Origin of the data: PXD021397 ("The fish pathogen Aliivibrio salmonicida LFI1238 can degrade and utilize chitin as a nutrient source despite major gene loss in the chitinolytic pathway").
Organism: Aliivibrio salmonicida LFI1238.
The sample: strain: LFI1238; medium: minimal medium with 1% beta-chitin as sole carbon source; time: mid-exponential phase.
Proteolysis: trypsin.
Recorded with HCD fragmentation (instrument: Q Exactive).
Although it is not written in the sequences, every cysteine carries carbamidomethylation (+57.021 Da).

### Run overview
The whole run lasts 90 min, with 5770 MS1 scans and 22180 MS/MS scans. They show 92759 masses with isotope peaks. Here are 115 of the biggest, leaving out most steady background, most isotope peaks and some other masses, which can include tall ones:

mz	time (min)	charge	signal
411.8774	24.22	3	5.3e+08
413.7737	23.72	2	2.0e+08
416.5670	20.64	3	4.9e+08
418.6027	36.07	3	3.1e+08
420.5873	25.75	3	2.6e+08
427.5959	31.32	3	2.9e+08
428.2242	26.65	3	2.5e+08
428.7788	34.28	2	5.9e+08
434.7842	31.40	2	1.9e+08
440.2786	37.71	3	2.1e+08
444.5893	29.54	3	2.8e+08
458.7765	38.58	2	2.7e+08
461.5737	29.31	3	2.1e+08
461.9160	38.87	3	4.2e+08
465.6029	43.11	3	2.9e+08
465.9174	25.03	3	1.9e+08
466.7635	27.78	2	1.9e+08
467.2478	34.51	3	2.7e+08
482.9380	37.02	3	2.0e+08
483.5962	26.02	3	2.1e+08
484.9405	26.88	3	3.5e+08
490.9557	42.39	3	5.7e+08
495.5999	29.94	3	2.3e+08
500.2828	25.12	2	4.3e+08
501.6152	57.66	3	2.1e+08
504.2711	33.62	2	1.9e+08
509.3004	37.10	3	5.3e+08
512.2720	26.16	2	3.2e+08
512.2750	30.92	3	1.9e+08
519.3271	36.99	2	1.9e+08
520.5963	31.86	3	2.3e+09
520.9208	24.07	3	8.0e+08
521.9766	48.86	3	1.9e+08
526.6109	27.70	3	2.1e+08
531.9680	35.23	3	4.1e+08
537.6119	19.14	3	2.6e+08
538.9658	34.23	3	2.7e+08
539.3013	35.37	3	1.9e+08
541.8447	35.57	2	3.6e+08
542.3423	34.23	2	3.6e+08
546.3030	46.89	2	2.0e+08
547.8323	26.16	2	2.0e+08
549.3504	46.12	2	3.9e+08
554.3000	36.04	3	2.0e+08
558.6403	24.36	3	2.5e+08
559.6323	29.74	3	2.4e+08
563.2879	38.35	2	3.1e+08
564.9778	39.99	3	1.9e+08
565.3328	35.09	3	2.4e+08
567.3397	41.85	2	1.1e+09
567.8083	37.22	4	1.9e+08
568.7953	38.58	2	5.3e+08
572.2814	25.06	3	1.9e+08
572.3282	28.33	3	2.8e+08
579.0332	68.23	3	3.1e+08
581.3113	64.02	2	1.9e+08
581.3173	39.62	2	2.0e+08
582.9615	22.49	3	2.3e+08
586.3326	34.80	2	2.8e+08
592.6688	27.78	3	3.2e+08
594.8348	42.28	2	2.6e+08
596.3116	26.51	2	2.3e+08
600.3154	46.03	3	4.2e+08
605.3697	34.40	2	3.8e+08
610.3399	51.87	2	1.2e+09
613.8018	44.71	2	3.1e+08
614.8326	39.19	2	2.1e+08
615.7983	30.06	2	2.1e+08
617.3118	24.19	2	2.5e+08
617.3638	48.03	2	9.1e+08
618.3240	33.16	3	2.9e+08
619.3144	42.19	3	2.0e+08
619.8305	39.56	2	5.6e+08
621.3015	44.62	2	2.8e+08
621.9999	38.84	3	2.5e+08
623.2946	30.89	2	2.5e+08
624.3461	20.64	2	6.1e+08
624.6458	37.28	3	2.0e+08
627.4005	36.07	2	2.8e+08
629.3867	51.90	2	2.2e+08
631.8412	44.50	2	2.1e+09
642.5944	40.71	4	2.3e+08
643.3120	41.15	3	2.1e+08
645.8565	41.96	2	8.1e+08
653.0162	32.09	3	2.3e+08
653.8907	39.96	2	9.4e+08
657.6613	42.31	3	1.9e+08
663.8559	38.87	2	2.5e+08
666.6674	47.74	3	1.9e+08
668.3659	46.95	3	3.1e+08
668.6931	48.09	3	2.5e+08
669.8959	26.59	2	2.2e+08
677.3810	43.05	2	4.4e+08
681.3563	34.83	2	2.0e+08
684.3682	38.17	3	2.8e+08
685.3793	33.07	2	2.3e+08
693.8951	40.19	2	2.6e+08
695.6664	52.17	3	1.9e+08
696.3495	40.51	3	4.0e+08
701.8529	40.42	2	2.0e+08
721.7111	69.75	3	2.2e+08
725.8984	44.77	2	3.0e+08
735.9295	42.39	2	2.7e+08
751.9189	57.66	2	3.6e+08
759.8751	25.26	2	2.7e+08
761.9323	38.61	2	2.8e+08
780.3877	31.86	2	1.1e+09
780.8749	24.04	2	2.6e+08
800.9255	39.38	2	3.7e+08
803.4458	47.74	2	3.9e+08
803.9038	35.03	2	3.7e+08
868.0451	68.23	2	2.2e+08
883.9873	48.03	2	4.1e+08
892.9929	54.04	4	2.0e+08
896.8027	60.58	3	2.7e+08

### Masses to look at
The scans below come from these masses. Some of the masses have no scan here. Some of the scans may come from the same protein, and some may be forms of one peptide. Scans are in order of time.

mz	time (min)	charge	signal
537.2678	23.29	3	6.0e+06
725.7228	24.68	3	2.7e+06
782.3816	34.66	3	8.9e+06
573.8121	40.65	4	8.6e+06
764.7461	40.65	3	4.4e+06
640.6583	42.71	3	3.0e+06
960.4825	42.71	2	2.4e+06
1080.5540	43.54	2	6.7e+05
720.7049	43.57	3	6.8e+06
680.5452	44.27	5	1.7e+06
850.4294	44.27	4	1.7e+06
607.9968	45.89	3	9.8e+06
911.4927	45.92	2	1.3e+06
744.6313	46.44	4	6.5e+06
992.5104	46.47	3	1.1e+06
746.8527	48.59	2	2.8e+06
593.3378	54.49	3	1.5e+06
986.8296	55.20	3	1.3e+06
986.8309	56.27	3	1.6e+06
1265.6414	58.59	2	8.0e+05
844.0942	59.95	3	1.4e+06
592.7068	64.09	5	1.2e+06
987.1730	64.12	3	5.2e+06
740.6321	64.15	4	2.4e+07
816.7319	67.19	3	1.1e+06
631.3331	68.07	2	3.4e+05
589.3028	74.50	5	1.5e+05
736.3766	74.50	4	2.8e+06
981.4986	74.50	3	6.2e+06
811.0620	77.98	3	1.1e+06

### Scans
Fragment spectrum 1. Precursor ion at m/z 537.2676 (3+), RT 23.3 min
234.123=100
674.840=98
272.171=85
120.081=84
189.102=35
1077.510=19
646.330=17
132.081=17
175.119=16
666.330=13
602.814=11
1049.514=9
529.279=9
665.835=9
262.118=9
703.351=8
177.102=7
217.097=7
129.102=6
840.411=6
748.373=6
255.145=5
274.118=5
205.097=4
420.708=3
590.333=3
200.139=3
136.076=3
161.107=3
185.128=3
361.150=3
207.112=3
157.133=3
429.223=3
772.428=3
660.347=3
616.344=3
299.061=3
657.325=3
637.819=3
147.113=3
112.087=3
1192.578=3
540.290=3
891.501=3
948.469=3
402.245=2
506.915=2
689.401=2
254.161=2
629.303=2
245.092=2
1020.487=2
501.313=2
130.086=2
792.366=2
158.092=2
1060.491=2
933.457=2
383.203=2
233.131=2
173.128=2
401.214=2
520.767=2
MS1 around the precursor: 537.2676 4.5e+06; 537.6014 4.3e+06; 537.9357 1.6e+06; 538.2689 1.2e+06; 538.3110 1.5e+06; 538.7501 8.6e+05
Best candidate: unidentified

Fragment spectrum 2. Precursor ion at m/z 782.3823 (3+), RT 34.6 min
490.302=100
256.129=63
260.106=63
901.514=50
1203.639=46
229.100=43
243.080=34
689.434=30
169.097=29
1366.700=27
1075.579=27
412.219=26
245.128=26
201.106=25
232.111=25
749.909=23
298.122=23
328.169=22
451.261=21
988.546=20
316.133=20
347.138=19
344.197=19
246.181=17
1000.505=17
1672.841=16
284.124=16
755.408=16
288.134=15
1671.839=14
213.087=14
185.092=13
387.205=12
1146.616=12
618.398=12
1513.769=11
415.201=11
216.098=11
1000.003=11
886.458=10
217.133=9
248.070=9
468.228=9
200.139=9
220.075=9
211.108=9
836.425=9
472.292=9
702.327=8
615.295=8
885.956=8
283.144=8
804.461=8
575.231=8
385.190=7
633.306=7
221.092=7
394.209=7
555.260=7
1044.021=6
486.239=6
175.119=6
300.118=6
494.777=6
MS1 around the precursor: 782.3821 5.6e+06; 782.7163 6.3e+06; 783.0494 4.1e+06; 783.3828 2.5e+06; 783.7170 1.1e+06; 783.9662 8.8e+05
Best candidate: VCSPMVGTFYGASSPDAKPFVK
Conf.: near certain
Source protein: Biotin carboxyl carrier protein of acetyl-CoA carboxylase (accB, B6ENA1)
Interpreted peaks: y4 at 490.302, b2 at 260.106, y8 at 901.514, y12 at 1203.639, int PM at 229.100, y6 at 689.434, y13 at 1366.700, y10 at 1075.579, int PDAK at 412.219, int PF at 245.128, int PM-CO at 201.106, a2 at 232.111, int SPM-H2O at 298.122, int PMV at 328.169, y8^2 at 451.261, y9 at 988.546, int SPM at 316.133, b3 at 347.138, int PFV at 344.197, y2 at 246.181, y19^2 M+1 at 1000.505, y16 M+1 at 1672.841, int PDA at 284.124, y16 at 1671.839, int PD at 213.087, int SP at 185.092, y11 at 1146.616, y5 at 618.398, y14 at 1513.769, int SPMV at 415.201, int GAS at 216.098, y19^2 at 1000.003, y17^2 M+1 at 886.458, int PF-CO at 217.133, int CS at 248.070, int AK at 200.139, int CS-CO at 220.075, y16^2 at 836.425, y4-H2O at 472.292, y17^2 at 885.956, y7 at 804.461, b5 at 575.231, int PMVG at 385.190, int PMVGTF at 633.306, int YG at 221.092, int PMVGT at 486.239, int SPD at 300.118, y9^2 at 494.777

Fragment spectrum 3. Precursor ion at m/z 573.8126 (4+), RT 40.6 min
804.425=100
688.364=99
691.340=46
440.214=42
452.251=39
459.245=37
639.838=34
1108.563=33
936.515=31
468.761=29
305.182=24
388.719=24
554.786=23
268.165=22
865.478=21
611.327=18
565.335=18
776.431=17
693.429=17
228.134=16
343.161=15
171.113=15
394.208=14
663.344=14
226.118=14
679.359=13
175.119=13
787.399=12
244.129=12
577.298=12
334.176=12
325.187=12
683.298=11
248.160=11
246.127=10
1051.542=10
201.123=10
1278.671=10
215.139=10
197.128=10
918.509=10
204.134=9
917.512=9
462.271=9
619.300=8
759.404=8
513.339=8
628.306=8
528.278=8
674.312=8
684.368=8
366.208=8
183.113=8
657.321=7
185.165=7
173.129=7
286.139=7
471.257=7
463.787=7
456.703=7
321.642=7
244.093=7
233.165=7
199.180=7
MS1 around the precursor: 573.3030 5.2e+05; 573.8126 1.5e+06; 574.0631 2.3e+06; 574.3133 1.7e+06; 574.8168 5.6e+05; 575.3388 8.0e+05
Best candidate: LNDKGYIIPGLGDAGDKIFGTK
Conf.: near certain
Source protein: Uracil phosphoribosyltransferase (upp, B6EJU2)
Interpreted peaks: b7 at 804.425, y14^2 at 688.364, b6 at 691.340, int PGLGD at 440.214, y4 at 452.251, y14^3 at 459.245, y13^2 at 639.838, y11 at 1108.563, y9 at 936.515, y9^2 at 468.761, y3 at 305.182, y11^2 at 554.786, int IPG at 268.165, y8 at 865.478, y12^2 at 611.327, y5 at 565.335, a7 at 776.431, y6 at 693.429, b2 at 228.134, b3 at 343.161, int GL at 171.113, a6 at 663.344, y14-H2O^2 at 679.359, b7-NH3 at 787.399, int DK at 244.129, int GYI at 334.176, int PGLG at 325.187, y2 at 248.160, y10 at 1051.542, y13 at 1278.671, y9-H2O at 918.509, b8 at 917.512, int KGYI at 462.271, b5 at 528.278, b6-NH3 at 674.312, int LGD at 286.139, b4 at 471.257, int GDA at 244.093

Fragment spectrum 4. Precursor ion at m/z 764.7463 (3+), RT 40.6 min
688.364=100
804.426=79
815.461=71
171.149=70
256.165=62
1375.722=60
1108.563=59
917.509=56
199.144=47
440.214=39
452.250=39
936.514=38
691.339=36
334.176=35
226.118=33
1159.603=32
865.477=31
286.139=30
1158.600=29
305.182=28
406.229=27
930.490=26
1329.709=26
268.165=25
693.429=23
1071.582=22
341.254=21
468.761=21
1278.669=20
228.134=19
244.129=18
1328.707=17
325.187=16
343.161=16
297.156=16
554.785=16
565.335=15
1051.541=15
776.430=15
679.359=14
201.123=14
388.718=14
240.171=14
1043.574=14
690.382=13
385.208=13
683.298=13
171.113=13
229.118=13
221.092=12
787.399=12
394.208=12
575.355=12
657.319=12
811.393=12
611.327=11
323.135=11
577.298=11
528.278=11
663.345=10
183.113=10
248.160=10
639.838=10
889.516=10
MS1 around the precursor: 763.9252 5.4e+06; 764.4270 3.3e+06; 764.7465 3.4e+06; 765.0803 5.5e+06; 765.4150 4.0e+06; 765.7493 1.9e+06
Same neutral mass as scan 3, in a different charge state and at about the same time. The peaks in common include scan 3's y9^2, y10, y11, y11^2, y12^2, y13, y13^2 and y14^2.
Best candidate: LNDKGYIIPGLGDAGDKIFGTK
Conf.: near certain
Source protein: Uracil phosphoribosyltransferase (upp, B6EJU2)
Interpreted peaks: y14^2 at 688.364, b7 at 804.426, y14 at 1375.722, y11 at 1108.563, b8 at 917.509, int PGLGD at 440.214, y4 at 452.250, y9 at 936.514, b6 at 691.339, int GYI at 334.176, y8 at 865.477, int LGD at 286.139, y3 at 305.182, int IPG at 268.165, y6 at 693.429, b10 at 1071.582, y9^2 at 468.761, y13 at 1278.669, b2 at 228.134, int DK at 244.129, int PGLG at 325.187, b3 at 343.161, y11^2 at 554.785, y5 at 565.335, y10 at 1051.541, a7 at 776.430, y14-H2O^2 at 679.359, int GL at 171.113, int GY at 221.092, b7-NH3 at 787.399, y12^2 at 611.327, b5 at 528.278, a6 at 663.345, y2 at 248.160, y13^2 at 639.838, a8 at 889.516
Looks chimeric with: VVGIDIDPQAITASK, 2+, precursor 763.93. Ions: b2 at 199.144, b3 at 256.165, y4 at 406.229, y8 at 815.461, y9 at 930.490, y10 at 1043.574, y11 at 1158.600, y13 at 1328.707

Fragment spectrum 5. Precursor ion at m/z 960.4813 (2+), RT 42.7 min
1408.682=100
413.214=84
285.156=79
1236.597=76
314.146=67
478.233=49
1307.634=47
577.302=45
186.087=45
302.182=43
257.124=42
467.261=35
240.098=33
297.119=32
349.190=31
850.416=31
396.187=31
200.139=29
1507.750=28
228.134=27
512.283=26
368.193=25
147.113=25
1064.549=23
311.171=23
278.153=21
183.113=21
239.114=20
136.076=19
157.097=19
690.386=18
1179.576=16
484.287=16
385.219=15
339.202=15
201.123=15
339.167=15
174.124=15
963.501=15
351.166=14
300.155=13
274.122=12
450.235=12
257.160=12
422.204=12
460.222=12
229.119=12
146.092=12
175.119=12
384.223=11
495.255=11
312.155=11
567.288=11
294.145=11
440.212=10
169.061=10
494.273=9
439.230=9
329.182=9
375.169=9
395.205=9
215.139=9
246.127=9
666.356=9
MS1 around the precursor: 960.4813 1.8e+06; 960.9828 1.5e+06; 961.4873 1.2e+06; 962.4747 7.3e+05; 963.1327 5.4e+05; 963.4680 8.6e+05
Best candidate: VGQQVTAGDTLCIVEAMK
Conf.: near certain
Source protein: Biotin carboxyl carrier protein of acetyl-CoA carboxylase (accB, B6ENA1)
Interpreted peaks: y13 at 1408.682, b4 at 413.214, b3 at 285.156, y11 at 1236.597, int GQQ at 314.146, y4 at 478.233, y12 at 1307.634, y5 at 577.302, int GQ at 186.087, int QQ at 257.124, y3 at 349.190, y7 at 850.416, b4-NH3 at 396.187, int QV-CO at 200.139, y14 at 1507.750, int QV at 228.134, b5 at 512.283, y1 at 147.113, y9 at 1064.549, int QVT-H2O at 311.171, y2 at 278.153, int VT-H2O at 183.113, b2 at 157.097, y6 at 690.386, y10 at 1179.576, a5 at 484.287, a4 at 385.219, int VT at 201.123, y8 at 963.501, int VEA at 300.155, int LC at 274.122, a3 at 257.160, y4-H2O at 460.222, int VE at 229.119, b5-NH3 at 495.255, b5-H2O at 494.273, int QVT at 329.182, int TLC at 375.169, b4-H2O at 395.205, int TL at 215.139, int LC-CO at 246.127, b7-H2O at 666.356

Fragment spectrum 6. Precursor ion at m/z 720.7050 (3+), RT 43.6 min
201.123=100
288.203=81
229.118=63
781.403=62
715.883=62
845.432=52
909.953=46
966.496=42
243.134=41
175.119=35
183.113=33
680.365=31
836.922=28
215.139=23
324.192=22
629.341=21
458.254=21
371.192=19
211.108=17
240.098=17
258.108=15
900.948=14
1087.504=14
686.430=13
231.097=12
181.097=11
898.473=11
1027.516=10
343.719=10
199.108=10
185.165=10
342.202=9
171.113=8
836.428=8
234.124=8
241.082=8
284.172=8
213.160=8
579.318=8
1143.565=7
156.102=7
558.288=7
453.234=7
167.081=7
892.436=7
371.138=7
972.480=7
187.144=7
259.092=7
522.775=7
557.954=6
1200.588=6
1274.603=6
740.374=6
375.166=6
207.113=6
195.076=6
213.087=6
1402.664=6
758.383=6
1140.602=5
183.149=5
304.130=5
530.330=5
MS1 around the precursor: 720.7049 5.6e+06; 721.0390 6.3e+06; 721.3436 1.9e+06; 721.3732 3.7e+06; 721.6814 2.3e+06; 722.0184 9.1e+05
Best candidate: EVLEQMATTLEGGDRIEIR
Conf.: near certain
Source protein: Integration host factor subunit beta (ihfB, B6EIY1)
Interpreted peaks: a2 at 201.123, y2 at 288.203, b2 at 229.118, y14^2 at 781.403, y13^2 at 715.883, y15^2 at 845.432, y16^2 at 909.953, y17^2 at 966.496, int LE at 243.134, y1 at 175.119, y12^2 at 680.365, y15-NH3^2 at 836.922, int TL at 215.139, b3-H2O at 324.192, y8^2 at 458.254, int LEQ at 371.192, b2-H2O at 211.108, int EQ-H2O at 240.098, int EQ at 258.108, y16-H2O^2 at 900.948, y5 at 686.430, y8-NH3 at 898.473, y9-NH3 at 1027.516, y5^2 at 343.719, int VL-CO at 185.165, b3 at 342.202, y15-H2O^2 at 836.428, int VL at 213.160, y10^2 at 579.318, b4-H2O at 453.234, int TL-CO at 187.144, y9^2 at 522.775, y10-NH3 at 1140.602, int MAT at 304.130, y4 at 530.330

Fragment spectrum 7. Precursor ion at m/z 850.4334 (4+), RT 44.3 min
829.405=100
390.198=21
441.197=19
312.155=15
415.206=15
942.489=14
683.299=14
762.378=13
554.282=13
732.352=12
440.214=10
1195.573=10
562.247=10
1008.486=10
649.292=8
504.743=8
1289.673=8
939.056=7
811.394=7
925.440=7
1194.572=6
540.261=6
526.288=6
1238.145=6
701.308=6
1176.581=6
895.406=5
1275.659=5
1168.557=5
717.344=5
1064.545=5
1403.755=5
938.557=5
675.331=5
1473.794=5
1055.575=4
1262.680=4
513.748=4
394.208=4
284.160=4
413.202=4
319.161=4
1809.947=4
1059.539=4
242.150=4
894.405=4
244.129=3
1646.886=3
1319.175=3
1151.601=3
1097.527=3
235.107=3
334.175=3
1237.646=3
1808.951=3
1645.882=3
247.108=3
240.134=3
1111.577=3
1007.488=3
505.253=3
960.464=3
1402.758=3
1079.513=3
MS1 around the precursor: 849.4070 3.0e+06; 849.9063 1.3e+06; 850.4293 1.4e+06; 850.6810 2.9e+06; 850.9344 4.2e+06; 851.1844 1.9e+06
Best candidate: AHPDVELYTAAIDEKLNDKGYIIPGLGDAGDK
Conf.: near certain
Source protein: Uracil phosphoribosyltransferase (upp, B6EJU2)
Interpreted peaks: y9 at 829.405, y4 at 390.198, int PDVE at 441.197, int PDV at 312.155, y9^2 at 415.206, y10 at 942.489, b7 at 762.378, int PDVEL at 554.282, y8 at 732.352, int PGLGD at 440.214, y6 at 562.247, b9-H2O at 1008.486, b6 at 649.292, b9-H2O^2 at 504.743, y9-H2O at 811.394, b8 at 925.440, b10-H2O^2 at 540.261, y24^2 M+1 at 1238.145, y13 at 1275.659, b11 at 1168.557, int PDVELY at 717.344, y14 at 1403.755, y7 at 675.331, y11 at 1055.575, b9^2 at 513.748, y3 at 319.161, y20^2 at 1059.539, y2-H2O at 244.129, y25^2 at 1319.175, y22^2 at 1151.601, b10 at 1097.527, int GYI at 334.175, y24^2 at 1237.646, b10-H2O at 1079.513

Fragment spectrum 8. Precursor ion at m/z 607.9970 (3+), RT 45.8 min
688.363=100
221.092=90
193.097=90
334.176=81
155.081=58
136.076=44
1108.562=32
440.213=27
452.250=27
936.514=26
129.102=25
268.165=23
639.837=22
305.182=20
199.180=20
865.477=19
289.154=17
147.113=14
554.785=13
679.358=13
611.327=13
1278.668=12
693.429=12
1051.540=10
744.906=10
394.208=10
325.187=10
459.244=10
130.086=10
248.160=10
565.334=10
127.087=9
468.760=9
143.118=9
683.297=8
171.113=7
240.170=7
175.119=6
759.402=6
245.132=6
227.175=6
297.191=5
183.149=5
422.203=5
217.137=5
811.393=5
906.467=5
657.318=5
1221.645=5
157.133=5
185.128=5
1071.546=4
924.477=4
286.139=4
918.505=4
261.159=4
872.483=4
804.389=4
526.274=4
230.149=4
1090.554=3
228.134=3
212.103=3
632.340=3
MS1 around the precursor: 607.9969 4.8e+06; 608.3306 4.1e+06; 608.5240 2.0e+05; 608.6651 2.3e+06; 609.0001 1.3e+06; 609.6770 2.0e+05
Against scan 4, the neutral mass is about 470.25 Da lighter. The peaks in common include that scan's y9^2, y10, y11, y11^2, y12^2, y13, y13^2 and y14^2. Moved by the same mass: scan 4's b6 to 221.092 (b2 here), b7 to 334.176 (b3 here).
Best candidate: GYIIPGLGDAGDKIFGTK
Conf.: near certain
Source protein: Uracil phosphoribosyltransferase (upp, B6EJU2)
Interpreted peaks: y14^2 at 688.363, b2 at 221.092, a2 at 193.097, b3 at 334.176, int PG at 155.081, Y immonium at 136.076, y11 at 1108.562, int PGLGD at 440.213, y4 at 452.250, y9 at 936.514, y1-H2O at 129.102, int IPG at 268.165, y13^2 at 639.837, y3 at 305.182, int II-CO at 199.180, y8 at 865.477, y1 at 147.113, y11^2 at 554.785, y14-H2O^2 at 679.358, y12^2 at 611.327, y13 at 1278.668, y6 at 693.429, y10 at 1051.540, y15^2 at 744.906, int PGLG at 325.187, y1-NH3 at 130.086, y2 at 248.160, y5 at 565.334, int PG-CO at 127.087, y9^2 at 468.760, int GL-CO at 143.118, int GL at 171.113, b15^2 at 759.402, int II at 227.175, y12 at 1221.645, int LGD at 286.139, y9-H2O at 918.505, int IF at 261.159, y10^2 at 526.274, y2-H2O at 230.149, y11-H2O at 1090.554, int GLG at 228.134

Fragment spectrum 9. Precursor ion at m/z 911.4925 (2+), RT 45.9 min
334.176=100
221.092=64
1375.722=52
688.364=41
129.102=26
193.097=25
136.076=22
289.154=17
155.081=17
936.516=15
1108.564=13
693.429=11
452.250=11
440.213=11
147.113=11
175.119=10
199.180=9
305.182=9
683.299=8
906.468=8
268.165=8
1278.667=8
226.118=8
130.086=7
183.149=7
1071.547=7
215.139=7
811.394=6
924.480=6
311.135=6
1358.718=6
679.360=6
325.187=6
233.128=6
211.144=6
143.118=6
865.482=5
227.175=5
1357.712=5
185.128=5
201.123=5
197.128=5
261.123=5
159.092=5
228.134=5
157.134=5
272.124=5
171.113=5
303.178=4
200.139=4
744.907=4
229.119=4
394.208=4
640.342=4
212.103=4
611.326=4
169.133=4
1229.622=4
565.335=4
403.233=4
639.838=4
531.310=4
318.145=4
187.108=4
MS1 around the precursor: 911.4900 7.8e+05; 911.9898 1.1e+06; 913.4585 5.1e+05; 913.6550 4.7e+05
The same neutral mass as scan 8, at another charge and at about the same time. The peaks in common include that scan's y8, y9, y11, y12^2, y13, y13^2, y14^2 and y15^2.
Best candidate: GYIIPGLGDAGDKIFGTK
Conf.: near certain
Source protein: Uracil phosphoribosyltransferase (upp, B6EJU2)
Interpreted peaks: b3 at 334.176, b2 at 221.092, y14 at 1375.722, y14^2 at 688.364, y1-H2O at 129.102, a2 at 193.097, Y immonium at 136.076, int PG at 155.081, y9 at 936.516, y11 at 1108.564, y6 at 693.429, y4 at 452.250, int PGLGD at 440.213, y1 at 147.113, int II-CO at 199.180, y3 at 305.182, int IPG at 268.165, y13 at 1278.667, y1-NH3 at 130.086, int IP-CO at 183.149, y14-H2O M+1 at 1358.718, y14-H2O^2 at 679.360, int PGLG at 325.187, int IP at 211.144, int GL-CO at 143.118, y8 at 865.482, int II at 227.175, y14-H2O at 1357.712, int GLG at 228.134, int GL at 171.113, y15^2 at 744.907, y13^2 M+1 at 640.342, y12^2 at 611.326, y5 at 565.335, y13^2 at 639.838

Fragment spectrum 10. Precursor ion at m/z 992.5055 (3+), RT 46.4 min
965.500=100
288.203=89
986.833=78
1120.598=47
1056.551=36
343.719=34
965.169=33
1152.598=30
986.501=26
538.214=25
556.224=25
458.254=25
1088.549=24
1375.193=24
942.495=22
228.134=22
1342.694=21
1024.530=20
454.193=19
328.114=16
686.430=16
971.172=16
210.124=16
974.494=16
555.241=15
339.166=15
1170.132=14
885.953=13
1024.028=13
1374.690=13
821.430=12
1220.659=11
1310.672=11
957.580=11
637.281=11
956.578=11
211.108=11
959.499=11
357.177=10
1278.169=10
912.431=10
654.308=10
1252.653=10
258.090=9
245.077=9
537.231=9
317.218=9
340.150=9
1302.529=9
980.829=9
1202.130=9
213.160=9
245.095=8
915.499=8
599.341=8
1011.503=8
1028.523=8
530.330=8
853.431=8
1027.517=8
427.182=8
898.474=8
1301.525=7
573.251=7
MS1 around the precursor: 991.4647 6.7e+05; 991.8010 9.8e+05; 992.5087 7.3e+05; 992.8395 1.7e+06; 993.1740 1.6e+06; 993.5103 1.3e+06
Against scan 6, this peptide measures about 815.40 Da heavier. The peaks in common include scan 6's y2, y4, y5, y5^2 and y8^2.
Best candidate: QVEDTVKEVLEQM[Oxidation]ATTLEGGDRIEIR
Conf.: near certain
Source protein: Integration host factor subunit beta (ihfB, B6EIY1)
Interpreted peaks: y2 at 288.203, precursor-NH3^3 at 986.833, y20-CH4SO^2 at 1120.598, y19-CH4SO^2 at 1056.551, y5^2 at 343.719, y20^2 at 1152.598, precursor-H2O^3 at 986.501, b5-NH3 at 556.224, y8^2 at 458.254, y19^2 at 1088.549, y24^2 M+1 at 1375.193, y17-CH4SO^2 at 942.495, b2 at 228.134, y12-NH3 at 1342.694, y18^2 M+1 at 1024.530, b4-H2O at 454.193, y5 at 686.430, precursor-CH4SO^3 at 971.172, b2-H2O at 210.124, y17^2 at 974.494, b5-H2O at 555.241, b3-H2O at 339.166, y21-CH4SO^2 at 1170.132, y18^2 at 1024.028, y24^2 at 1374.690, y15-CH4SO^2 at 821.430, y22-CH4SO^2 at 1220.659, b2-NH3 at 211.108, b3 at 357.177, b8-NH3 at 912.431, b6-H2O at 654.308, y22^2 at 1252.653, int ED at 245.077, b3-NH3 at 340.150, y21^2 at 1202.130, int VL at 213.160, y8 at 915.499, b9-NH3 at 1011.503, b9 at 1028.523, y4 at 530.330, y15^2 at 853.431, y9-NH3 at 1027.517, y8-NH3 at 898.474, b5 at 573.251

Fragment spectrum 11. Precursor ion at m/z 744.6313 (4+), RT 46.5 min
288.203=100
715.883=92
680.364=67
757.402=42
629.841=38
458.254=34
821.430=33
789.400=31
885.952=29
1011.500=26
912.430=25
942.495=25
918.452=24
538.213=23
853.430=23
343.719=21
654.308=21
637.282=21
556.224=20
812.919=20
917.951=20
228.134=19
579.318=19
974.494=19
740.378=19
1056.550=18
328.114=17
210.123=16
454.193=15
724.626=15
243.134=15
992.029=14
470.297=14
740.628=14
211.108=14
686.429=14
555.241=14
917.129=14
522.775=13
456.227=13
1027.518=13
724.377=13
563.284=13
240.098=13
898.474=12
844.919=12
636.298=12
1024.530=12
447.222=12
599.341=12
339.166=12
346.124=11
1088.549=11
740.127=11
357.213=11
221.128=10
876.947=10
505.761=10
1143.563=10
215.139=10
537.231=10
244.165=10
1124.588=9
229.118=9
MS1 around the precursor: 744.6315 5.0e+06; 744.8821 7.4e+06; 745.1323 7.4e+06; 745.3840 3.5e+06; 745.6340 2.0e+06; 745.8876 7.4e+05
Same neutral mass as scan 10, in a different charge state and at about the same time. Recurring here: that scan's b2, y2, y5, y5^2, y8^2, y15^2, y17^2 and y19^2.
Best candidate: QVEDTVKEVLEQM[Oxidation]ATTLEGGDRIEIR
Conf.: near certain
Source protein: Integration host factor subunit beta (ihfB, B6EIY1)
Interpreted peaks: y2 at 288.203, y13^2 at 715.883, y12^2 at 680.364, y14-CH4SO^2 at 757.402, y11^2 at 629.841, y8^2 at 458.254, y15-CH4SO^2 at 821.430, y14^2 at 789.400, y16-CH4SO^2 at 885.952, b9-NH3 at 1011.500, b8-NH3 at 912.430, y17-CH4SO^2 at 942.495, y16^2 M+1 at 918.452, y15^2 at 853.430, y5^2 at 343.719, b6-H2O at 654.308, b5-NH3 at 556.224, y16^2 at 917.951, b2 at 228.134, y10^2 at 579.318, y17^2 at 974.494, precursor-NH3^4 at 740.378, y19-CH4SO^2 at 1056.550, int EDT-H2O at 328.114, b2-H2O at 210.123, b4-H2O at 454.193, int LE at 243.134, int KEVL at 470.297, precursor-NH3^4 M+1 at 740.628, b2-NH3 at 211.108, y5 at 686.429, b5-H2O at 555.241, y9^2 at 522.775, b8-H2O^2 at 456.227, y9-NH3 at 1027.518, y8-NH3 at 898.474, y15-NH3^2 at 844.919, b3-H2O at 339.166, int EDT at 346.124, y19^2 at 1088.549, precursor-H2O^4 at 740.127, int VKE at 357.213, b9-H2O^2 at 505.761, int TL at 215.139, b10-NH3 at 1124.588, int VE at 229.118

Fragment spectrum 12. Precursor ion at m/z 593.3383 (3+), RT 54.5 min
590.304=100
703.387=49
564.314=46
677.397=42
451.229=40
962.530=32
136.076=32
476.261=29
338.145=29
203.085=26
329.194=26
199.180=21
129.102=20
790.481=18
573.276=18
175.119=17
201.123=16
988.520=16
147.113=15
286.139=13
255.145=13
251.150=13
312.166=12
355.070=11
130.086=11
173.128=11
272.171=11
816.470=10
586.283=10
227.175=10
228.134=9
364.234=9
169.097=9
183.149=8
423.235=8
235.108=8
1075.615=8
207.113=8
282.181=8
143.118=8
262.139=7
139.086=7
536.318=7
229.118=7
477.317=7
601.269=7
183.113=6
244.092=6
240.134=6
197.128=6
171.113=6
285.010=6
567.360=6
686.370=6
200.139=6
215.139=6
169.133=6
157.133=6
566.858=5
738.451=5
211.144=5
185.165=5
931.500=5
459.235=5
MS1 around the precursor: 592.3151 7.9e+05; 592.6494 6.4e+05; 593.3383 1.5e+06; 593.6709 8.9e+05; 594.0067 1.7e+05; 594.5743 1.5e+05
Best candidate: AEHLILLGDLINFGPR
Conf.: near certain
Source protein: Phosphoesterase (yfcE, B6EHJ2)
Interpreted peaks: y5 at 590.304, y6 at 703.387, b5 at 564.314, b6 at 677.397, b4 at 451.229, b9 at 962.530, y4 at 476.261, b3 at 338.145, y3 at 329.194, int LI-CO at 199.180, b7 at 790.481, y5-NH3 at 573.276, y1 at 175.119, int DL-CO at 201.123, y9 at 988.520, int LGD at 286.139, y2-NH3 at 255.145, int HL at 251.150, y3-NH3 at 312.166, y2 at 272.171, y7 at 816.470, int LI at 227.175, int IN at 228.134, int HLI at 364.234, a4 at 423.235, b10 at 1075.615, int LG-CO at 143.118, a5 at 536.318, int DL at 229.118, int HLIL at 477.317, int LG at 171.113, int IN-CO at 200.139, y8 at 931.500, y4-NH3 at 459.235

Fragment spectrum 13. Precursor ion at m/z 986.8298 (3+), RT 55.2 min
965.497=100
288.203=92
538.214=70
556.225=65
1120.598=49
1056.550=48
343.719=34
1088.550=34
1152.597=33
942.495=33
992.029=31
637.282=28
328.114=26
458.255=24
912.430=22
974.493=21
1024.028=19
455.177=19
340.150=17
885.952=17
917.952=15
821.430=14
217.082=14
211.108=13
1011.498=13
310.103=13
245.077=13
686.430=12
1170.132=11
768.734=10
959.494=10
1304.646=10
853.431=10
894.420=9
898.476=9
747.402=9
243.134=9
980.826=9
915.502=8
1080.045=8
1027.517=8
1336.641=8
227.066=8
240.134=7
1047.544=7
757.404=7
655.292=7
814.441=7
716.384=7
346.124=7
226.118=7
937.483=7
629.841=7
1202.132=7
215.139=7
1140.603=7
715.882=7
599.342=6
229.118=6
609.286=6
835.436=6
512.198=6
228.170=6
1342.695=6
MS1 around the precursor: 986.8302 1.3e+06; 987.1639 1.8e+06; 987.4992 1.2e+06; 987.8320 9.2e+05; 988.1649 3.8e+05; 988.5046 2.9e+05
Against scan 10, this peptide measures about 17.03 Da lighter. The peaks in common include that scan's y8, y8^2, y15^2, y17^2, y18^2, y19^2, y20^2 and y21^2. Moved by the same mass: that scan's b2 to 211.108, b3 to 340.150, b5 to 556.225, b9 to 1011.498.
Best candidate: [Gln->pyro-Glu]-QVEDTVKEVLEQM[Oxidation]ATTLEGGDRIEIR
Conf.: near certain
Source protein: Integration host factor subunit beta (ihfB, B6EIY1)
Interpreted peaks: y17-H2O^2 at 965.497, y2 at 288.203, b5-H2O at 538.214, b5 at 556.225, y20-CH4SO^2 at 1120.598, y19-CH4SO^2 at 1056.550, y5^2 at 343.719, y19^2 at 1088.550, y20^2 at 1152.597, y17-CH4SO^2 at 942.495, y18-CH4SO^2 at 992.029, b6-H2O at 637.282, int EDT-H2O at 328.114, y8^2 at 458.255, b8 at 912.430, y17^2 at 974.493, y18^2 at 1024.028, b4 at 455.177, b3 at 340.150, y16-CH4SO^2 at 885.952, y16^2 at 917.952, y15-CH4SO^2 at 821.430, int DT at 217.082, b2 at 211.108, b9 at 1011.498, int ED at 245.077, y5 at 686.430, y21-CH4SO^2 at 1170.132, y15^2 at 853.431, b8-H2O at 894.420, y8-NH3 at 898.476, int LE at 243.134, precursor-H2O^3 at 980.826, y8 at 915.502, y19-NH3^2 at 1080.045, y9-NH3 at 1027.517, int ED-H2O at 227.066, b6 at 655.292, y13^2 M+1 at 716.384, int EDT at 346.124, y11^2 at 629.841, y21^2 at 1202.132, int TL at 215.139, y10-NH3 at 1140.603, y13^2 at 715.882, int VE at 229.118, int VK at 228.170, y12-NH3 at 1342.695

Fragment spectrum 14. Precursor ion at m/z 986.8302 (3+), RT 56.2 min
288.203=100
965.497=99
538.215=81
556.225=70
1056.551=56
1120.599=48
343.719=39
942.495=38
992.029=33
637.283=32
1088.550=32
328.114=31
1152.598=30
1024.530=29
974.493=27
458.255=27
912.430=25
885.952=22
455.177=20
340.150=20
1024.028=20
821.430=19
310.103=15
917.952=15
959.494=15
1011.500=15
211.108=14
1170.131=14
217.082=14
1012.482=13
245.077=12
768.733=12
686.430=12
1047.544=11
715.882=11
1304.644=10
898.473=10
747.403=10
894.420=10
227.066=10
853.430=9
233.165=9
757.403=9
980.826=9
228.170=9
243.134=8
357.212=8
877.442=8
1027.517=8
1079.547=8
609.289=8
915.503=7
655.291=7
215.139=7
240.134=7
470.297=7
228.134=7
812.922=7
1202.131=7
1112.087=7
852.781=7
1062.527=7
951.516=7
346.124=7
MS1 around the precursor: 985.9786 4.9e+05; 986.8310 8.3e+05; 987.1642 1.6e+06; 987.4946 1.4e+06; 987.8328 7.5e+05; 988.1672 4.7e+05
The same precursor as scan 13. Recurring here: that scan's y13^2, y15^2, y16^2, y17^2, y18^2, y19^2, y20^2 and y21^2.
Best candidate: [Gln->pyro-Glu]-QVEDTVKEVLEQM[Oxidation]ATTLEGGDRIEIR
Conf.: near certain
Source protein: Integration host factor subunit beta (ihfB, B6EIY1)
Interpreted peaks: y2 at 288.203, y17-H2O^2 at 965.497, b5-H2O at 538.215, b5 at 556.225, y19-CH4SO^2 at 1056.551, y20-CH4SO^2 at 1120.599, y5^2 at 343.719, y17-CH4SO^2 at 942.495, y18-CH4SO^2 at 992.029, b6-H2O at 637.283, y19^2 at 1088.550, int EDT-H2O at 328.114, y20^2 at 1152.598, y18^2 M+1 at 1024.530, y17^2 at 974.493, y8^2 at 458.255, b8 at 912.430, y16-CH4SO^2 at 885.952, b4 at 455.177, b3 at 340.150, y18^2 at 1024.028, y15-CH4SO^2 at 821.430, y16^2 at 917.952, b9 at 1011.500, b2 at 211.108, y21-CH4SO^2 at 1170.131, int DT at 217.082, int ED at 245.077, y5 at 686.430, y13^2 at 715.882, y8-NH3 at 898.473, b8-H2O at 894.420, int ED-H2O at 227.066, y15^2 at 853.430, precursor-H2O^3 at 980.826, int VK at 228.170, int LE at 243.134, int VKE at 357.212, y9-NH3 at 1027.517, y19-H2O^2 at 1079.547, y8 at 915.503, b6 at 655.291, int TL at 215.139, int KEVL at 470.297, y21^2 at 1202.131, int EDT at 346.124

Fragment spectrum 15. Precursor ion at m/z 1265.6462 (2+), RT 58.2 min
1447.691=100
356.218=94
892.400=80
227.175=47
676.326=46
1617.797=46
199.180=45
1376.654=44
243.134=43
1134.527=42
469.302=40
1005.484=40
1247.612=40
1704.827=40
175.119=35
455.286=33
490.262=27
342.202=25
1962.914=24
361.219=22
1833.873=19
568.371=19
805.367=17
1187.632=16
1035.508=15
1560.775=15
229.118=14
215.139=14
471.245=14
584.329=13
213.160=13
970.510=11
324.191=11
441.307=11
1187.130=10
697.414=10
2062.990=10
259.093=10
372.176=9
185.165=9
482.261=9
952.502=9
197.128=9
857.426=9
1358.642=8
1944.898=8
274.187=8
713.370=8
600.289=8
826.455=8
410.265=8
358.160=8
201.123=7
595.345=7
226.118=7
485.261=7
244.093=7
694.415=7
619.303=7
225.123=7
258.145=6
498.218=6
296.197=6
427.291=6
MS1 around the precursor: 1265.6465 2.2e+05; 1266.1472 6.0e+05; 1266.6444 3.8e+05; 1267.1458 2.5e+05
Best candidate: LIELVEESGIAELEISEGEESVR
Conf.: near certain
Source protein: Biotin carboxyl carrier protein of acetyl-CoA carboxylase (accB, B6ENA1)
Interpreted peaks: y13 at 1447.691, b3 at 356.218, y8 at 892.400, b2 at 227.175, y6 at 676.326, y15 at 1617.797, a2 at 199.180, y12 at 1376.654, int IE at 243.134, y10 at 1134.527, b4 at 469.302, y9 at 1005.484, y11 at 1247.612, y16 at 1704.827, y1 at 175.119, int IELV at 455.286, y4 at 490.262, int ELV at 342.202, y18 at 1962.914, y3 at 361.219, y17 at 1833.873, b5 at 568.371, y7 at 805.367, y14 at 1560.775, int VE at 229.118, int IE-CO at 215.139, int ELVE at 471.245, int LV at 213.160, b9 at 970.510, int ELV-H2O at 324.191, a4 at 441.307, b6 at 697.414, int EE at 259.093, int ELE at 372.176, int LV-CO at 185.165, b9-H2O at 952.502, y12-H2O at 1358.642, y18-H2O at 1944.898, y2 at 274.187, b7 at 826.455, int VEE at 358.160, int IS at 201.123, int ELEI at 485.261, y5 at 619.303, int IE-H2O at 225.123, int SGI at 258.145

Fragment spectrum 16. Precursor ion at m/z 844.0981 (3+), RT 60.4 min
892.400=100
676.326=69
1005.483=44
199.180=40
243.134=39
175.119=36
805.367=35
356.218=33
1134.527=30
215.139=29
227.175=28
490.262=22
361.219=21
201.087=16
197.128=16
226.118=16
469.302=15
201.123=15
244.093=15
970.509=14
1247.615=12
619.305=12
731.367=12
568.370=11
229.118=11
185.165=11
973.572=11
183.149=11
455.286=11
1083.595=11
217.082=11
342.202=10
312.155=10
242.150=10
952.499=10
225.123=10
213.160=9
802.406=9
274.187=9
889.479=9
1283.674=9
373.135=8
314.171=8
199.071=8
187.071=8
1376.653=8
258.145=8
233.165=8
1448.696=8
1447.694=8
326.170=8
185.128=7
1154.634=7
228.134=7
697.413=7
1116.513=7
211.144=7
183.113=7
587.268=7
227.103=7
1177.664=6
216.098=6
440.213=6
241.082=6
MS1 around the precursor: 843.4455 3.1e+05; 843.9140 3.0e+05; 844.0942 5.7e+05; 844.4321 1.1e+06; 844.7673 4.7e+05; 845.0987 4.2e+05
The same neutral mass as scan 15, in a different charge state, but 2 min later. Recurring here: scan 15's y6, y7, y8, y9, y10, y11, y12 and y13.
Best candidate: LIELVEESGIAELEISEGEESVR
Conf.: near certain
Source protein: Biotin carboxyl carrier protein of acetyl-CoA carboxylase (accB, B6ENA1)
Interpreted peaks: y8 at 892.400, y6 at 676.326, y9 at 1005.483, a2 at 199.180, int IE at 243.134, y1 at 175.119, y7 at 805.367, b3 at 356.218, y10 at 1134.527, int IE-CO at 215.139, b2 at 227.175, y4 at 490.262, y3 at 361.219, int AE at 201.087, b4 at 469.302, int IS at 201.123, b9 at 970.509, y11 at 1247.615, y5 at 619.305, b5 at 568.370, int VE at 229.118, int LV-CO at 185.165, int IELV at 455.286, b10 at 1083.595, int ES at 217.082, int ELV at 342.202, int GIA at 242.150, b9-H2O at 952.499, int IE-H2O at 225.123, int LV at 213.160, y2 at 274.187, b12 at 1283.674, int IAE at 314.171, int ES-H2O at 199.071, int EG at 187.071, y12 at 1376.653, int SGI at 258.145, y13 M+1 at 1448.696, y13 at 1447.694, int IA at 185.128, b11 at 1154.634, b6 at 697.413, y10-H2O at 1116.513, int IS-H2O at 183.113

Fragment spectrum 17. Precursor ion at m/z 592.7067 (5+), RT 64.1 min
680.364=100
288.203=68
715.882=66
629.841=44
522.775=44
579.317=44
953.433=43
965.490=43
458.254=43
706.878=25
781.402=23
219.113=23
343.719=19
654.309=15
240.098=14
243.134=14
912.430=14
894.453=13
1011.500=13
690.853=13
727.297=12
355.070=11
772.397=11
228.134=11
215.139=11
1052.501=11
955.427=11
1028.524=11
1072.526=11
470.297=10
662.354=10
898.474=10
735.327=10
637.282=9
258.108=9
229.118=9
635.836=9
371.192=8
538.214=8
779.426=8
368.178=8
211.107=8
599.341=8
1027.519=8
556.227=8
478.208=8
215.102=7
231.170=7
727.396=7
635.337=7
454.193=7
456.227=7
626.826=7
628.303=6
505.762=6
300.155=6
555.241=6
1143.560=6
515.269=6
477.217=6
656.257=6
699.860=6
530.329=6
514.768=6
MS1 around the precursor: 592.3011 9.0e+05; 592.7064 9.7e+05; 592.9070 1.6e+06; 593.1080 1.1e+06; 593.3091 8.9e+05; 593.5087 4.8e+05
Against scan 10, this peptide measures about 16.00 Da lighter. The peaks in common include that scan's b2, b9, y2, y4, y5^2 and y8^2.
Best candidate: QVEDTVKEVLEQMATTLEGGDRIEIR
Conf.: near certain
Source protein: Integration host factor subunit beta (ihfB, B6EIY1)
Interpreted peaks: y12^2 at 680.364, y2 at 288.203, y13^2 at 715.882, y11^2 at 629.841, y9^2 at 522.775, y10^2 at 579.317, y8^2 at 458.254, y13-H2O^2 at 706.878, y14^2 at 781.402, y5^2 at 343.719, b6-H2O at 654.309, int EQ-H2O at 240.098, int LE at 243.134, b8-NH3 at 912.430, b9-NH3 at 1011.500, b12-H2O^2 at 690.853, y14-H2O^2 at 772.397, b2 at 228.134, int TL at 215.139, b9 at 1028.524, int KEVL at 470.297, y8-NH3 at 898.474, int EQ at 258.108, int VE at 229.118, b11^2 at 635.836, int LEQ at 371.192, b2-NH3 at 211.107, y9-NH3 at 1027.519, b5-NH3 at 556.227, b4-H2O at 454.193, b8-H2O^2 at 456.227, b11-H2O^2 at 626.826, b9-H2O^2 at 505.762, int LEG at 300.155, b5-H2O at 555.241, b9^2 M+1 at 515.269, b12^2 at 699.860, y4 at 530.329, b9^2 at 514.768

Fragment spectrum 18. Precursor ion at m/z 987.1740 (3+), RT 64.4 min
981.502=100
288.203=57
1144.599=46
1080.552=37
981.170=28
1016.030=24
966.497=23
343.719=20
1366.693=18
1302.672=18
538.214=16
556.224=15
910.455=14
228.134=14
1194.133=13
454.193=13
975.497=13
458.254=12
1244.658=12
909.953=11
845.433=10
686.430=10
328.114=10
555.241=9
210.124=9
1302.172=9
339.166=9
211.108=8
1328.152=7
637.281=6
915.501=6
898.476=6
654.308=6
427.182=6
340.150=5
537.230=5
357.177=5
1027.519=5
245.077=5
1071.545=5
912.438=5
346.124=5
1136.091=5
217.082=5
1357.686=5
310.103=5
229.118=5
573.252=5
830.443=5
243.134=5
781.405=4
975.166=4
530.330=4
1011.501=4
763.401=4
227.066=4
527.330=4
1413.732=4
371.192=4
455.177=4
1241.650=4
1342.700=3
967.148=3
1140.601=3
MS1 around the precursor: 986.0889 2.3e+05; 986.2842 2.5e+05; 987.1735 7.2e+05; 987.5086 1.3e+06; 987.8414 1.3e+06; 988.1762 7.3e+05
Same neutral mass as scan 17, at another charge and at about the same time. Shared peaks include scan 17's b2, y2, y4, y5^2, y8^2 and y14^2.
Best candidate: QVEDTVKEVLEQMATTLEGGDRIEIR
Conf.: near certain
Source protein: Integration host factor subunit beta (ihfB, B6EIY1)
Interpreted peaks: precursor-NH3^3 at 981.502, y2 at 288.203, y20^2 at 1144.599, y19^2 at 1080.552, precursor-H2O^3 at 981.170, y18^2 at 1016.030, y17^2 at 966.497, y5^2 at 343.719, y24^2 at 1366.693, y23^2 M+1 at 1302.672, b5-NH3 at 556.224, y16^2 M+1 at 910.455, b2 at 228.134, y21^2 at 1194.133, b4-H2O at 454.193, y8^2 at 458.254, y22^2 at 1244.658, y16^2 at 909.953, y15^2 at 845.433, y5 at 686.430, int EDT-H2O at 328.114, b5-H2O at 555.241, b2-H2O at 210.124, y23^2 at 1302.172, b3-H2O at 339.166, b2-NH3 at 211.108, b24-NH3^2 at 1328.152, y8 at 915.501, y8-NH3 at 898.476, b6-H2O at 654.308, b3-NH3 at 340.150, b3 at 357.177, y9-NH3 at 1027.519, int ED at 245.077, y19-H2O^2 at 1071.545, b8-NH3 at 912.438, int EDT at 346.124, y20-NH3^2 at 1136.091, int DT at 217.082, y24-H2O^2 at 1357.686, int VE at 229.118, b5 at 573.252, int LE at 243.134, y14^2 at 781.405, y4 at 530.330, b9-NH3 at 1011.501, int ED-H2O at 227.066, y13-NH3 at 1413.732, int LEQ at 371.192, b4-NH3 at 455.177, y11-NH3 at 1241.650, y12-NH3 at 1342.700, y10-NH3 at 1140.601

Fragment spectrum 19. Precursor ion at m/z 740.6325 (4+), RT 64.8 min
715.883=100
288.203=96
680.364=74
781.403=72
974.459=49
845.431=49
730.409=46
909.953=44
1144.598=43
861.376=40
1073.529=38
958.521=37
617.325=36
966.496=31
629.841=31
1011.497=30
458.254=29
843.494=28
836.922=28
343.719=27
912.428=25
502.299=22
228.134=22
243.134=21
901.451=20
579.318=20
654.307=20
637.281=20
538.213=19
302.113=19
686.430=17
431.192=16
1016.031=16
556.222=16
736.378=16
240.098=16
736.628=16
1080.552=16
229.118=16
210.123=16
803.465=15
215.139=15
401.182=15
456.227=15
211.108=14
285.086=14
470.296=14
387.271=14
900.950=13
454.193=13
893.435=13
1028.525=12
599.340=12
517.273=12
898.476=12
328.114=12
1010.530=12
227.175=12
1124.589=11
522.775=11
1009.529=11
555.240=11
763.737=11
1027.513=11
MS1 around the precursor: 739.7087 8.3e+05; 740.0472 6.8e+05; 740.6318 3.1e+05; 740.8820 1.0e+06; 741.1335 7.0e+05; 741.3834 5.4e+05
Same neutral mass as scan 18, at another charge and at about the same time. Recurring here: that scan's y8^2, y14^2, y15^2, y16^2, y17^2, y18^2, y19^2 and y20^2.
Best candidate: QVEDTVKEVLEQMATTLEGGDRIEIR
Conf.: near certain
Source protein: Integration host factor subunit beta (ihfB, B6EIY1)
Interpreted peaks: y13^2 at 715.883, y2 at 288.203, y12^2 at 680.364, y14^2 at 781.403, y15^2 at 845.431, y16^2 at 909.953, y20^2 at 1144.598, y17^2 at 966.496, y11^2 at 629.841, b9-NH3 at 1011.497, y8^2 at 458.254, y15-NH3^2 at 836.922, y5^2 at 343.719, b8-NH3 at 912.428, b2 at 228.134, int LE at 243.134, y16-H2O^2 M+1 at 901.451, y10^2 at 579.318, b6-H2O at 654.307, y5 at 686.430, y18^2 at 1016.031, b5-NH3 at 556.222, precursor-NH3^4 at 736.378, precursor-NH3^4 M+1 at 736.628, y19^2 at 1080.552, int VE at 229.118, b2-H2O at 210.123, int TL at 215.139, b8-H2O^2 at 456.227, b2-NH3 at 211.108, int KEVL at 470.296, y16-H2O^2 at 900.950, b4-H2O at 454.193, b16-NH3^2 at 893.435, b9 at 1028.525, y8-NH3 at 898.476, b10-NH3 at 1124.589, y9^2 at 522.775, b5-H2O at 555.240, y9-NH3 at 1027.513

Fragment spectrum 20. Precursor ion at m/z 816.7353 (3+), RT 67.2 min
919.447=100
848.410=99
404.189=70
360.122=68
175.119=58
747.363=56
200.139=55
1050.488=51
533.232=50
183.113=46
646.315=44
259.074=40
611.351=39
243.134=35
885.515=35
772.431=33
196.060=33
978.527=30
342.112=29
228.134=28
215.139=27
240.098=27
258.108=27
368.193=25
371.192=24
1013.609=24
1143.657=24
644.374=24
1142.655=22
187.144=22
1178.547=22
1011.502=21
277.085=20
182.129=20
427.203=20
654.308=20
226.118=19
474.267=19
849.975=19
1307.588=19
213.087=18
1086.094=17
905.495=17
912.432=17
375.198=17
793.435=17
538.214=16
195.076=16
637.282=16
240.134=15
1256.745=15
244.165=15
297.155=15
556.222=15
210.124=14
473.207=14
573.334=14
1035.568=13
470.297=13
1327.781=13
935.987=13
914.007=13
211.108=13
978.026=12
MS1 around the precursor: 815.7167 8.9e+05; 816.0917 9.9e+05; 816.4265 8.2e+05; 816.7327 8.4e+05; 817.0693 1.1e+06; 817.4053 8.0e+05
Compared with scan 18, this peptide measures about 511.32 Da lighter. Recurring here: that scan's b2. Moved by the same mass: scan 18's y5 to 175.119 (y1 here), y8 to 404.189 (y4 here).
Best candidate: QVEDTVKEVLEQMATTLEGGDR
Conf.: near certain
Source protein: Integration host factor subunit beta (ihfB, B6EIY1)
Interpreted peaks: y9 at 919.447, y8 at 848.410, y4 at 404.189, y1 at 175.119, y7 at 747.363, a2 at 200.139, y10 at 1050.488, y5 at 533.232, y6 at 646.315, int LE at 243.134, b2 at 228.134, int TL at 215.139, int EQ-H2O at 240.098, int EQ at 258.108, int LEQ at 371.192, int TL-CO at 187.144, y11 at 1178.547, b9-NH3 at 1011.502, y12 at 1307.588, b8-NH3 at 912.432, b5-NH3 at 556.222, b2-H2O at 210.124, int KEVL at 470.297, b2-NH3 at 211.108
Looks chimeric with: EM[Oxidation]TLEQLEEALEKLQAVVAER, 3+, precursor 815.76. Ions: b2 at 277.085, y3 at 375.198, y4 at 474.267, y5 at 573.334, y6 at 644.374, y7 at 772.431, y8 at 885.515, y9 at 1013.609, y10 at 1142.655

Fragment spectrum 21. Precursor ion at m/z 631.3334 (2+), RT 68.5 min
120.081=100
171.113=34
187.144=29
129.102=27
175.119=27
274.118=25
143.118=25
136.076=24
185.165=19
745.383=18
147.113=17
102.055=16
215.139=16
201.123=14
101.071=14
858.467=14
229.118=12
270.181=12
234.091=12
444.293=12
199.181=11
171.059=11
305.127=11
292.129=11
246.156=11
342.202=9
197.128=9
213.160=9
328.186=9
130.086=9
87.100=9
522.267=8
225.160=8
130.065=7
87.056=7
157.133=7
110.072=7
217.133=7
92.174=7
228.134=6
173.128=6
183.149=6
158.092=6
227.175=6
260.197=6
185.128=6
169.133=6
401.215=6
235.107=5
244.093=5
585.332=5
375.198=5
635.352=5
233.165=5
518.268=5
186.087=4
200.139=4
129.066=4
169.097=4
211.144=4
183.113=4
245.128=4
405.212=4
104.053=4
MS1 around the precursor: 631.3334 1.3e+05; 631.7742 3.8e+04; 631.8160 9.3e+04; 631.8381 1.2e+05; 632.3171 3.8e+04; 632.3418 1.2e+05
Best candidate: none found

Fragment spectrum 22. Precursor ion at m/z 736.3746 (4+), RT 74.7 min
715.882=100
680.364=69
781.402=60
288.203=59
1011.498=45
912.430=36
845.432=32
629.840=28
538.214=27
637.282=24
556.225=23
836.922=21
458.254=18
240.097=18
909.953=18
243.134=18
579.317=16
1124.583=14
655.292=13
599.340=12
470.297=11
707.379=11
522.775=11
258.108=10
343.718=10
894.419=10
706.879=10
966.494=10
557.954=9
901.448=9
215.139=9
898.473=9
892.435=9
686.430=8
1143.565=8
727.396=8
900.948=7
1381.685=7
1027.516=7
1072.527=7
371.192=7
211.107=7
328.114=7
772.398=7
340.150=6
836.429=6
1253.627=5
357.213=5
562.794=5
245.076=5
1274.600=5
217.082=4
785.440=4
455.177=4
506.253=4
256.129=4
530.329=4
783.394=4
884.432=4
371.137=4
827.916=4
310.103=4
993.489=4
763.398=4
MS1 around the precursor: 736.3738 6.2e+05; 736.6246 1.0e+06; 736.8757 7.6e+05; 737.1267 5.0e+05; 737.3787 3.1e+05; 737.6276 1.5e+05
Against scan 13, this peptide measures about 16.00 Da lighter. Recurring here: scan 13's b8, b9, y2, y5, y5^2, y8^2, y11^2 and y13^2. Shifted by that mass, divided by the ion's charge: that scan's y15^2 to 845.432, y16^2 to 909.953, y17^2 to 966.494.
Best candidate: [Gln->pyro-Glu]-QVEDTVKEVLEQMATTLEGGDRIEIR
Conf.: near certain
Source protein: Integration host factor subunit beta (ihfB, B6EIY1)
Interpreted peaks: y13^2 at 715.882, y12^2 at 680.364, y14^2 at 781.402, y2 at 288.203, b9 at 1011.498, b8 at 912.430, y15^2 at 845.432, y11^2 at 629.840, b5-H2O at 538.214, b6-H2O at 637.282, b5 at 556.225, y15-NH3^2 at 836.922, y8^2 at 458.254, int EQ-H2O at 240.097, y16^2 at 909.953, int LE at 243.134, y10^2 at 579.317, b10 at 1124.583, b6 at 655.292, int KEVL at 470.297, y13-H2O^2 M+1 at 707.379, y9^2 at 522.775, int EQ at 258.108, y5^2 at 343.718, b8-H2O at 894.419, y13-H2O^2 at 706.879, y17^2 at 966.494, y16-NH3^2 at 901.448, int TL at 215.139, y8-NH3 at 898.473, y5 at 686.430, y16-H2O^2 at 900.948, b12 at 1381.685, y9-NH3 at 1027.516, int LEQ at 371.192, b2 at 211.107, y14-H2O^2 at 772.398, b3 at 340.150, y15-H2O^2 at 836.429, b11 at 1253.627, int VKE at 357.213, b10^2 at 562.794, int ED at 245.076, int DT at 217.082, b4 at 455.177, b9^2 at 506.253, y4 at 530.329, b7 at 783.394, b16-H2O^2 at 884.432, b9-H2O at 993.489, y20^3 at 763.398

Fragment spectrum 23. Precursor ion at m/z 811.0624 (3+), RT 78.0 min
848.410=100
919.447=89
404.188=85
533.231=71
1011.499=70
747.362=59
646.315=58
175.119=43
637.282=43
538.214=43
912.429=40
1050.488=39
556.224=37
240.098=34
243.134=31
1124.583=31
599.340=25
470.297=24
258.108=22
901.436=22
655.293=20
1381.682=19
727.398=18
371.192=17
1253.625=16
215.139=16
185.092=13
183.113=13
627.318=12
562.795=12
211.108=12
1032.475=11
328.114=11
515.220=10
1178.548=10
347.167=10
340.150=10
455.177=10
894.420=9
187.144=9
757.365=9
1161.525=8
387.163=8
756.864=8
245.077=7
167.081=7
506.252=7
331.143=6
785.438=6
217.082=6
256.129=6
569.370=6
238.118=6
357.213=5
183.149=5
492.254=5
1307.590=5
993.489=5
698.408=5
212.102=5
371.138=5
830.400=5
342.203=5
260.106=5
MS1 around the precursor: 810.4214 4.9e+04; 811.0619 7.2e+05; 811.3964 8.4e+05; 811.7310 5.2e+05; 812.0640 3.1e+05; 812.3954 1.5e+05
Against scan 20, this peptide measures about 17.02 Da lighter. Recurring here: that scan's y5, y6, y7, y8, y9, y10, y11 and y12.
Best candidate: [Gln->pyro-Glu]-QVEDTVKEVLEQMATTLEGGDR
Conf.: near certain
Source protein: Integration host factor subunit beta (ihfB, B6EIY1)
Interpreted peaks: y8 at 848.410, y9 at 919.447, y4 at 404.188, y5 at 533.231, b9 at 1011.499, y7 at 747.362, y6 at 646.315, y1 at 175.119, b6-H2O at 637.282, b5-H2O at 538.214, b8 at 912.429, y10 at 1050.488, b5 at 556.224, int EQ-H2O at 240.098, int LE at 243.134, b10 at 1124.583, int KEVL at 470.297, int EQ at 258.108, y9-H2O at 901.436, b6 at 655.293, b12 at 1381.682, int LEQ at 371.192, b11 at 1253.625, int TL at 215.139, a2 at 183.113, b11^2 at 627.318, b10^2 at 562.795, b2 at 211.108, y10-H2O at 1032.475, y5-H2O at 515.220, y11 at 1178.548, y3 at 347.167, b3 at 340.150, b4 at 455.177, b8-H2O at 894.420, int TL-CO at 187.144, b13^2 M+1 at 757.365, y11-NH3 at 1161.525, y4-NH3 at 387.163, b13^2 at 756.864, int ED at 245.077, b9^2 at 506.252, int QMA at 331.143, int DT at 217.082, int VKE at 357.213, y12 at 1307.590, b9-H2O at 993.489, y8-H2O at 830.400, int EVL at 342.203, int QM at 260.106

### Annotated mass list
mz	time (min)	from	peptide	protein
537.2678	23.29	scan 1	unknown	-
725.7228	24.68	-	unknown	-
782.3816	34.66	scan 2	VCSPMVGTFYGASSPDAKPFVK	accB
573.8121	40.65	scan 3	LNDKGYIIPGLGDAGDKIFGTK	upp
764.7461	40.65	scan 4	LNDKGYIIPGLGDAGDKIFGTK	upp
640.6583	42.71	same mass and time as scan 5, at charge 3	VGQQVTAGDTLCIVEAMK	accB
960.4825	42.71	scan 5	VGQQVTAGDTLCIVEAMK	accB
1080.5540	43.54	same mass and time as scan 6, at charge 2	EVLEQMATTLEGGDRIEIR	ihfB
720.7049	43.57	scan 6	EVLEQMATTLEGGDRIEIR	ihfB
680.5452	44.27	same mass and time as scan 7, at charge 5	AHPDVELYTAAIDEKLNDKGYIIPGLGDAGDK	upp
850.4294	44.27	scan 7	AHPDVELYTAAIDEKLNDKGYIIPGLGDAGDK	upp
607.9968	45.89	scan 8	GYIIPGLGDAGDKIFGTK	upp
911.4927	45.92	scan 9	GYIIPGLGDAGDKIFGTK	upp
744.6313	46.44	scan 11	QVEDTVKEVLEQM[Oxidation]ATTLEGGDRIEIR	ihfB
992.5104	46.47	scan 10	QVEDTVKEVLEQM[Oxidation]ATTLEGGDRIEIR	ihfB
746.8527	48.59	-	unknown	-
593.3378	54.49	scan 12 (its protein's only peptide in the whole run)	AEHLILLGDLINFGPR	yfcE (rests on one peptide)
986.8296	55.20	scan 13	[Gln->pyro-Glu]-QVEDTVKEVLEQM[Oxidation]ATTLEGGDRIEIR	ihfB
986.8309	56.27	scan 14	[Gln->pyro-Glu]-QVEDTVKEVLEQM[Oxidation]ATTLEGGDRIEIR	ihfB
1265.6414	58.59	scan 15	LIELVEESGIAELEISEGEESVR	accB
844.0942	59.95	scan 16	LIELVEESGIAELEISEGEESVR	accB
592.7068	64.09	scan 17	QVEDTVKEVLEQMATTLEGGDRIEIR	ihfB
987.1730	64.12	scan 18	QVEDTVKEVLEQMATTLEGGDRIEIR	ihfB
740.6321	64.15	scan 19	QVEDTVKEVLEQMATTLEGGDRIEIR	ihfB
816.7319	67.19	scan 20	QVEDTVKEVLEQMATTLEGGDR	ihfB
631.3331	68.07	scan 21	unknown	-
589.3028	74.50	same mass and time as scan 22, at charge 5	[Gln->pyro-Glu]-QVEDTVKEVLEQMATTLEGGDRIEIR	ihfB
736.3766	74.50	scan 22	[Gln->pyro-Glu]-QVEDTVKEVLEQMATTLEGGDRIEIR	ihfB
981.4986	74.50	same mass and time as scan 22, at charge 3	[Gln->pyro-Glu]-QVEDTVKEVLEQMATTLEGGDRIEIR	ihfB
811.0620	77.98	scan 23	[Gln->pyro-Glu]-QVEDTVKEVLEQMATTLEGGDR	ihfB

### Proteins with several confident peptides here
- Scans 2, 5, 15 and 16: 3 peptides of Biotin carboxyl carrier protein of acetyl-CoA carboxylase (accB, B6ENA1). These scans cover residues 9-31 and 78-117 of its 151 residues.
- Scans 3, 4, 7, 8 and 9: 3 peptides of Uracil phosphoribosyltransferase (upp, B6EJU2). These scans cover residues 172-208 of its 208 residues.
- Scans 6, 10, 11, 13, 14, 17, 18, 19, 20, 22 and 23: 3 peptides of Integration host factor subunit beta (ihfB, B6EIY1). These scans cover residues 21-46 of its 93 residues.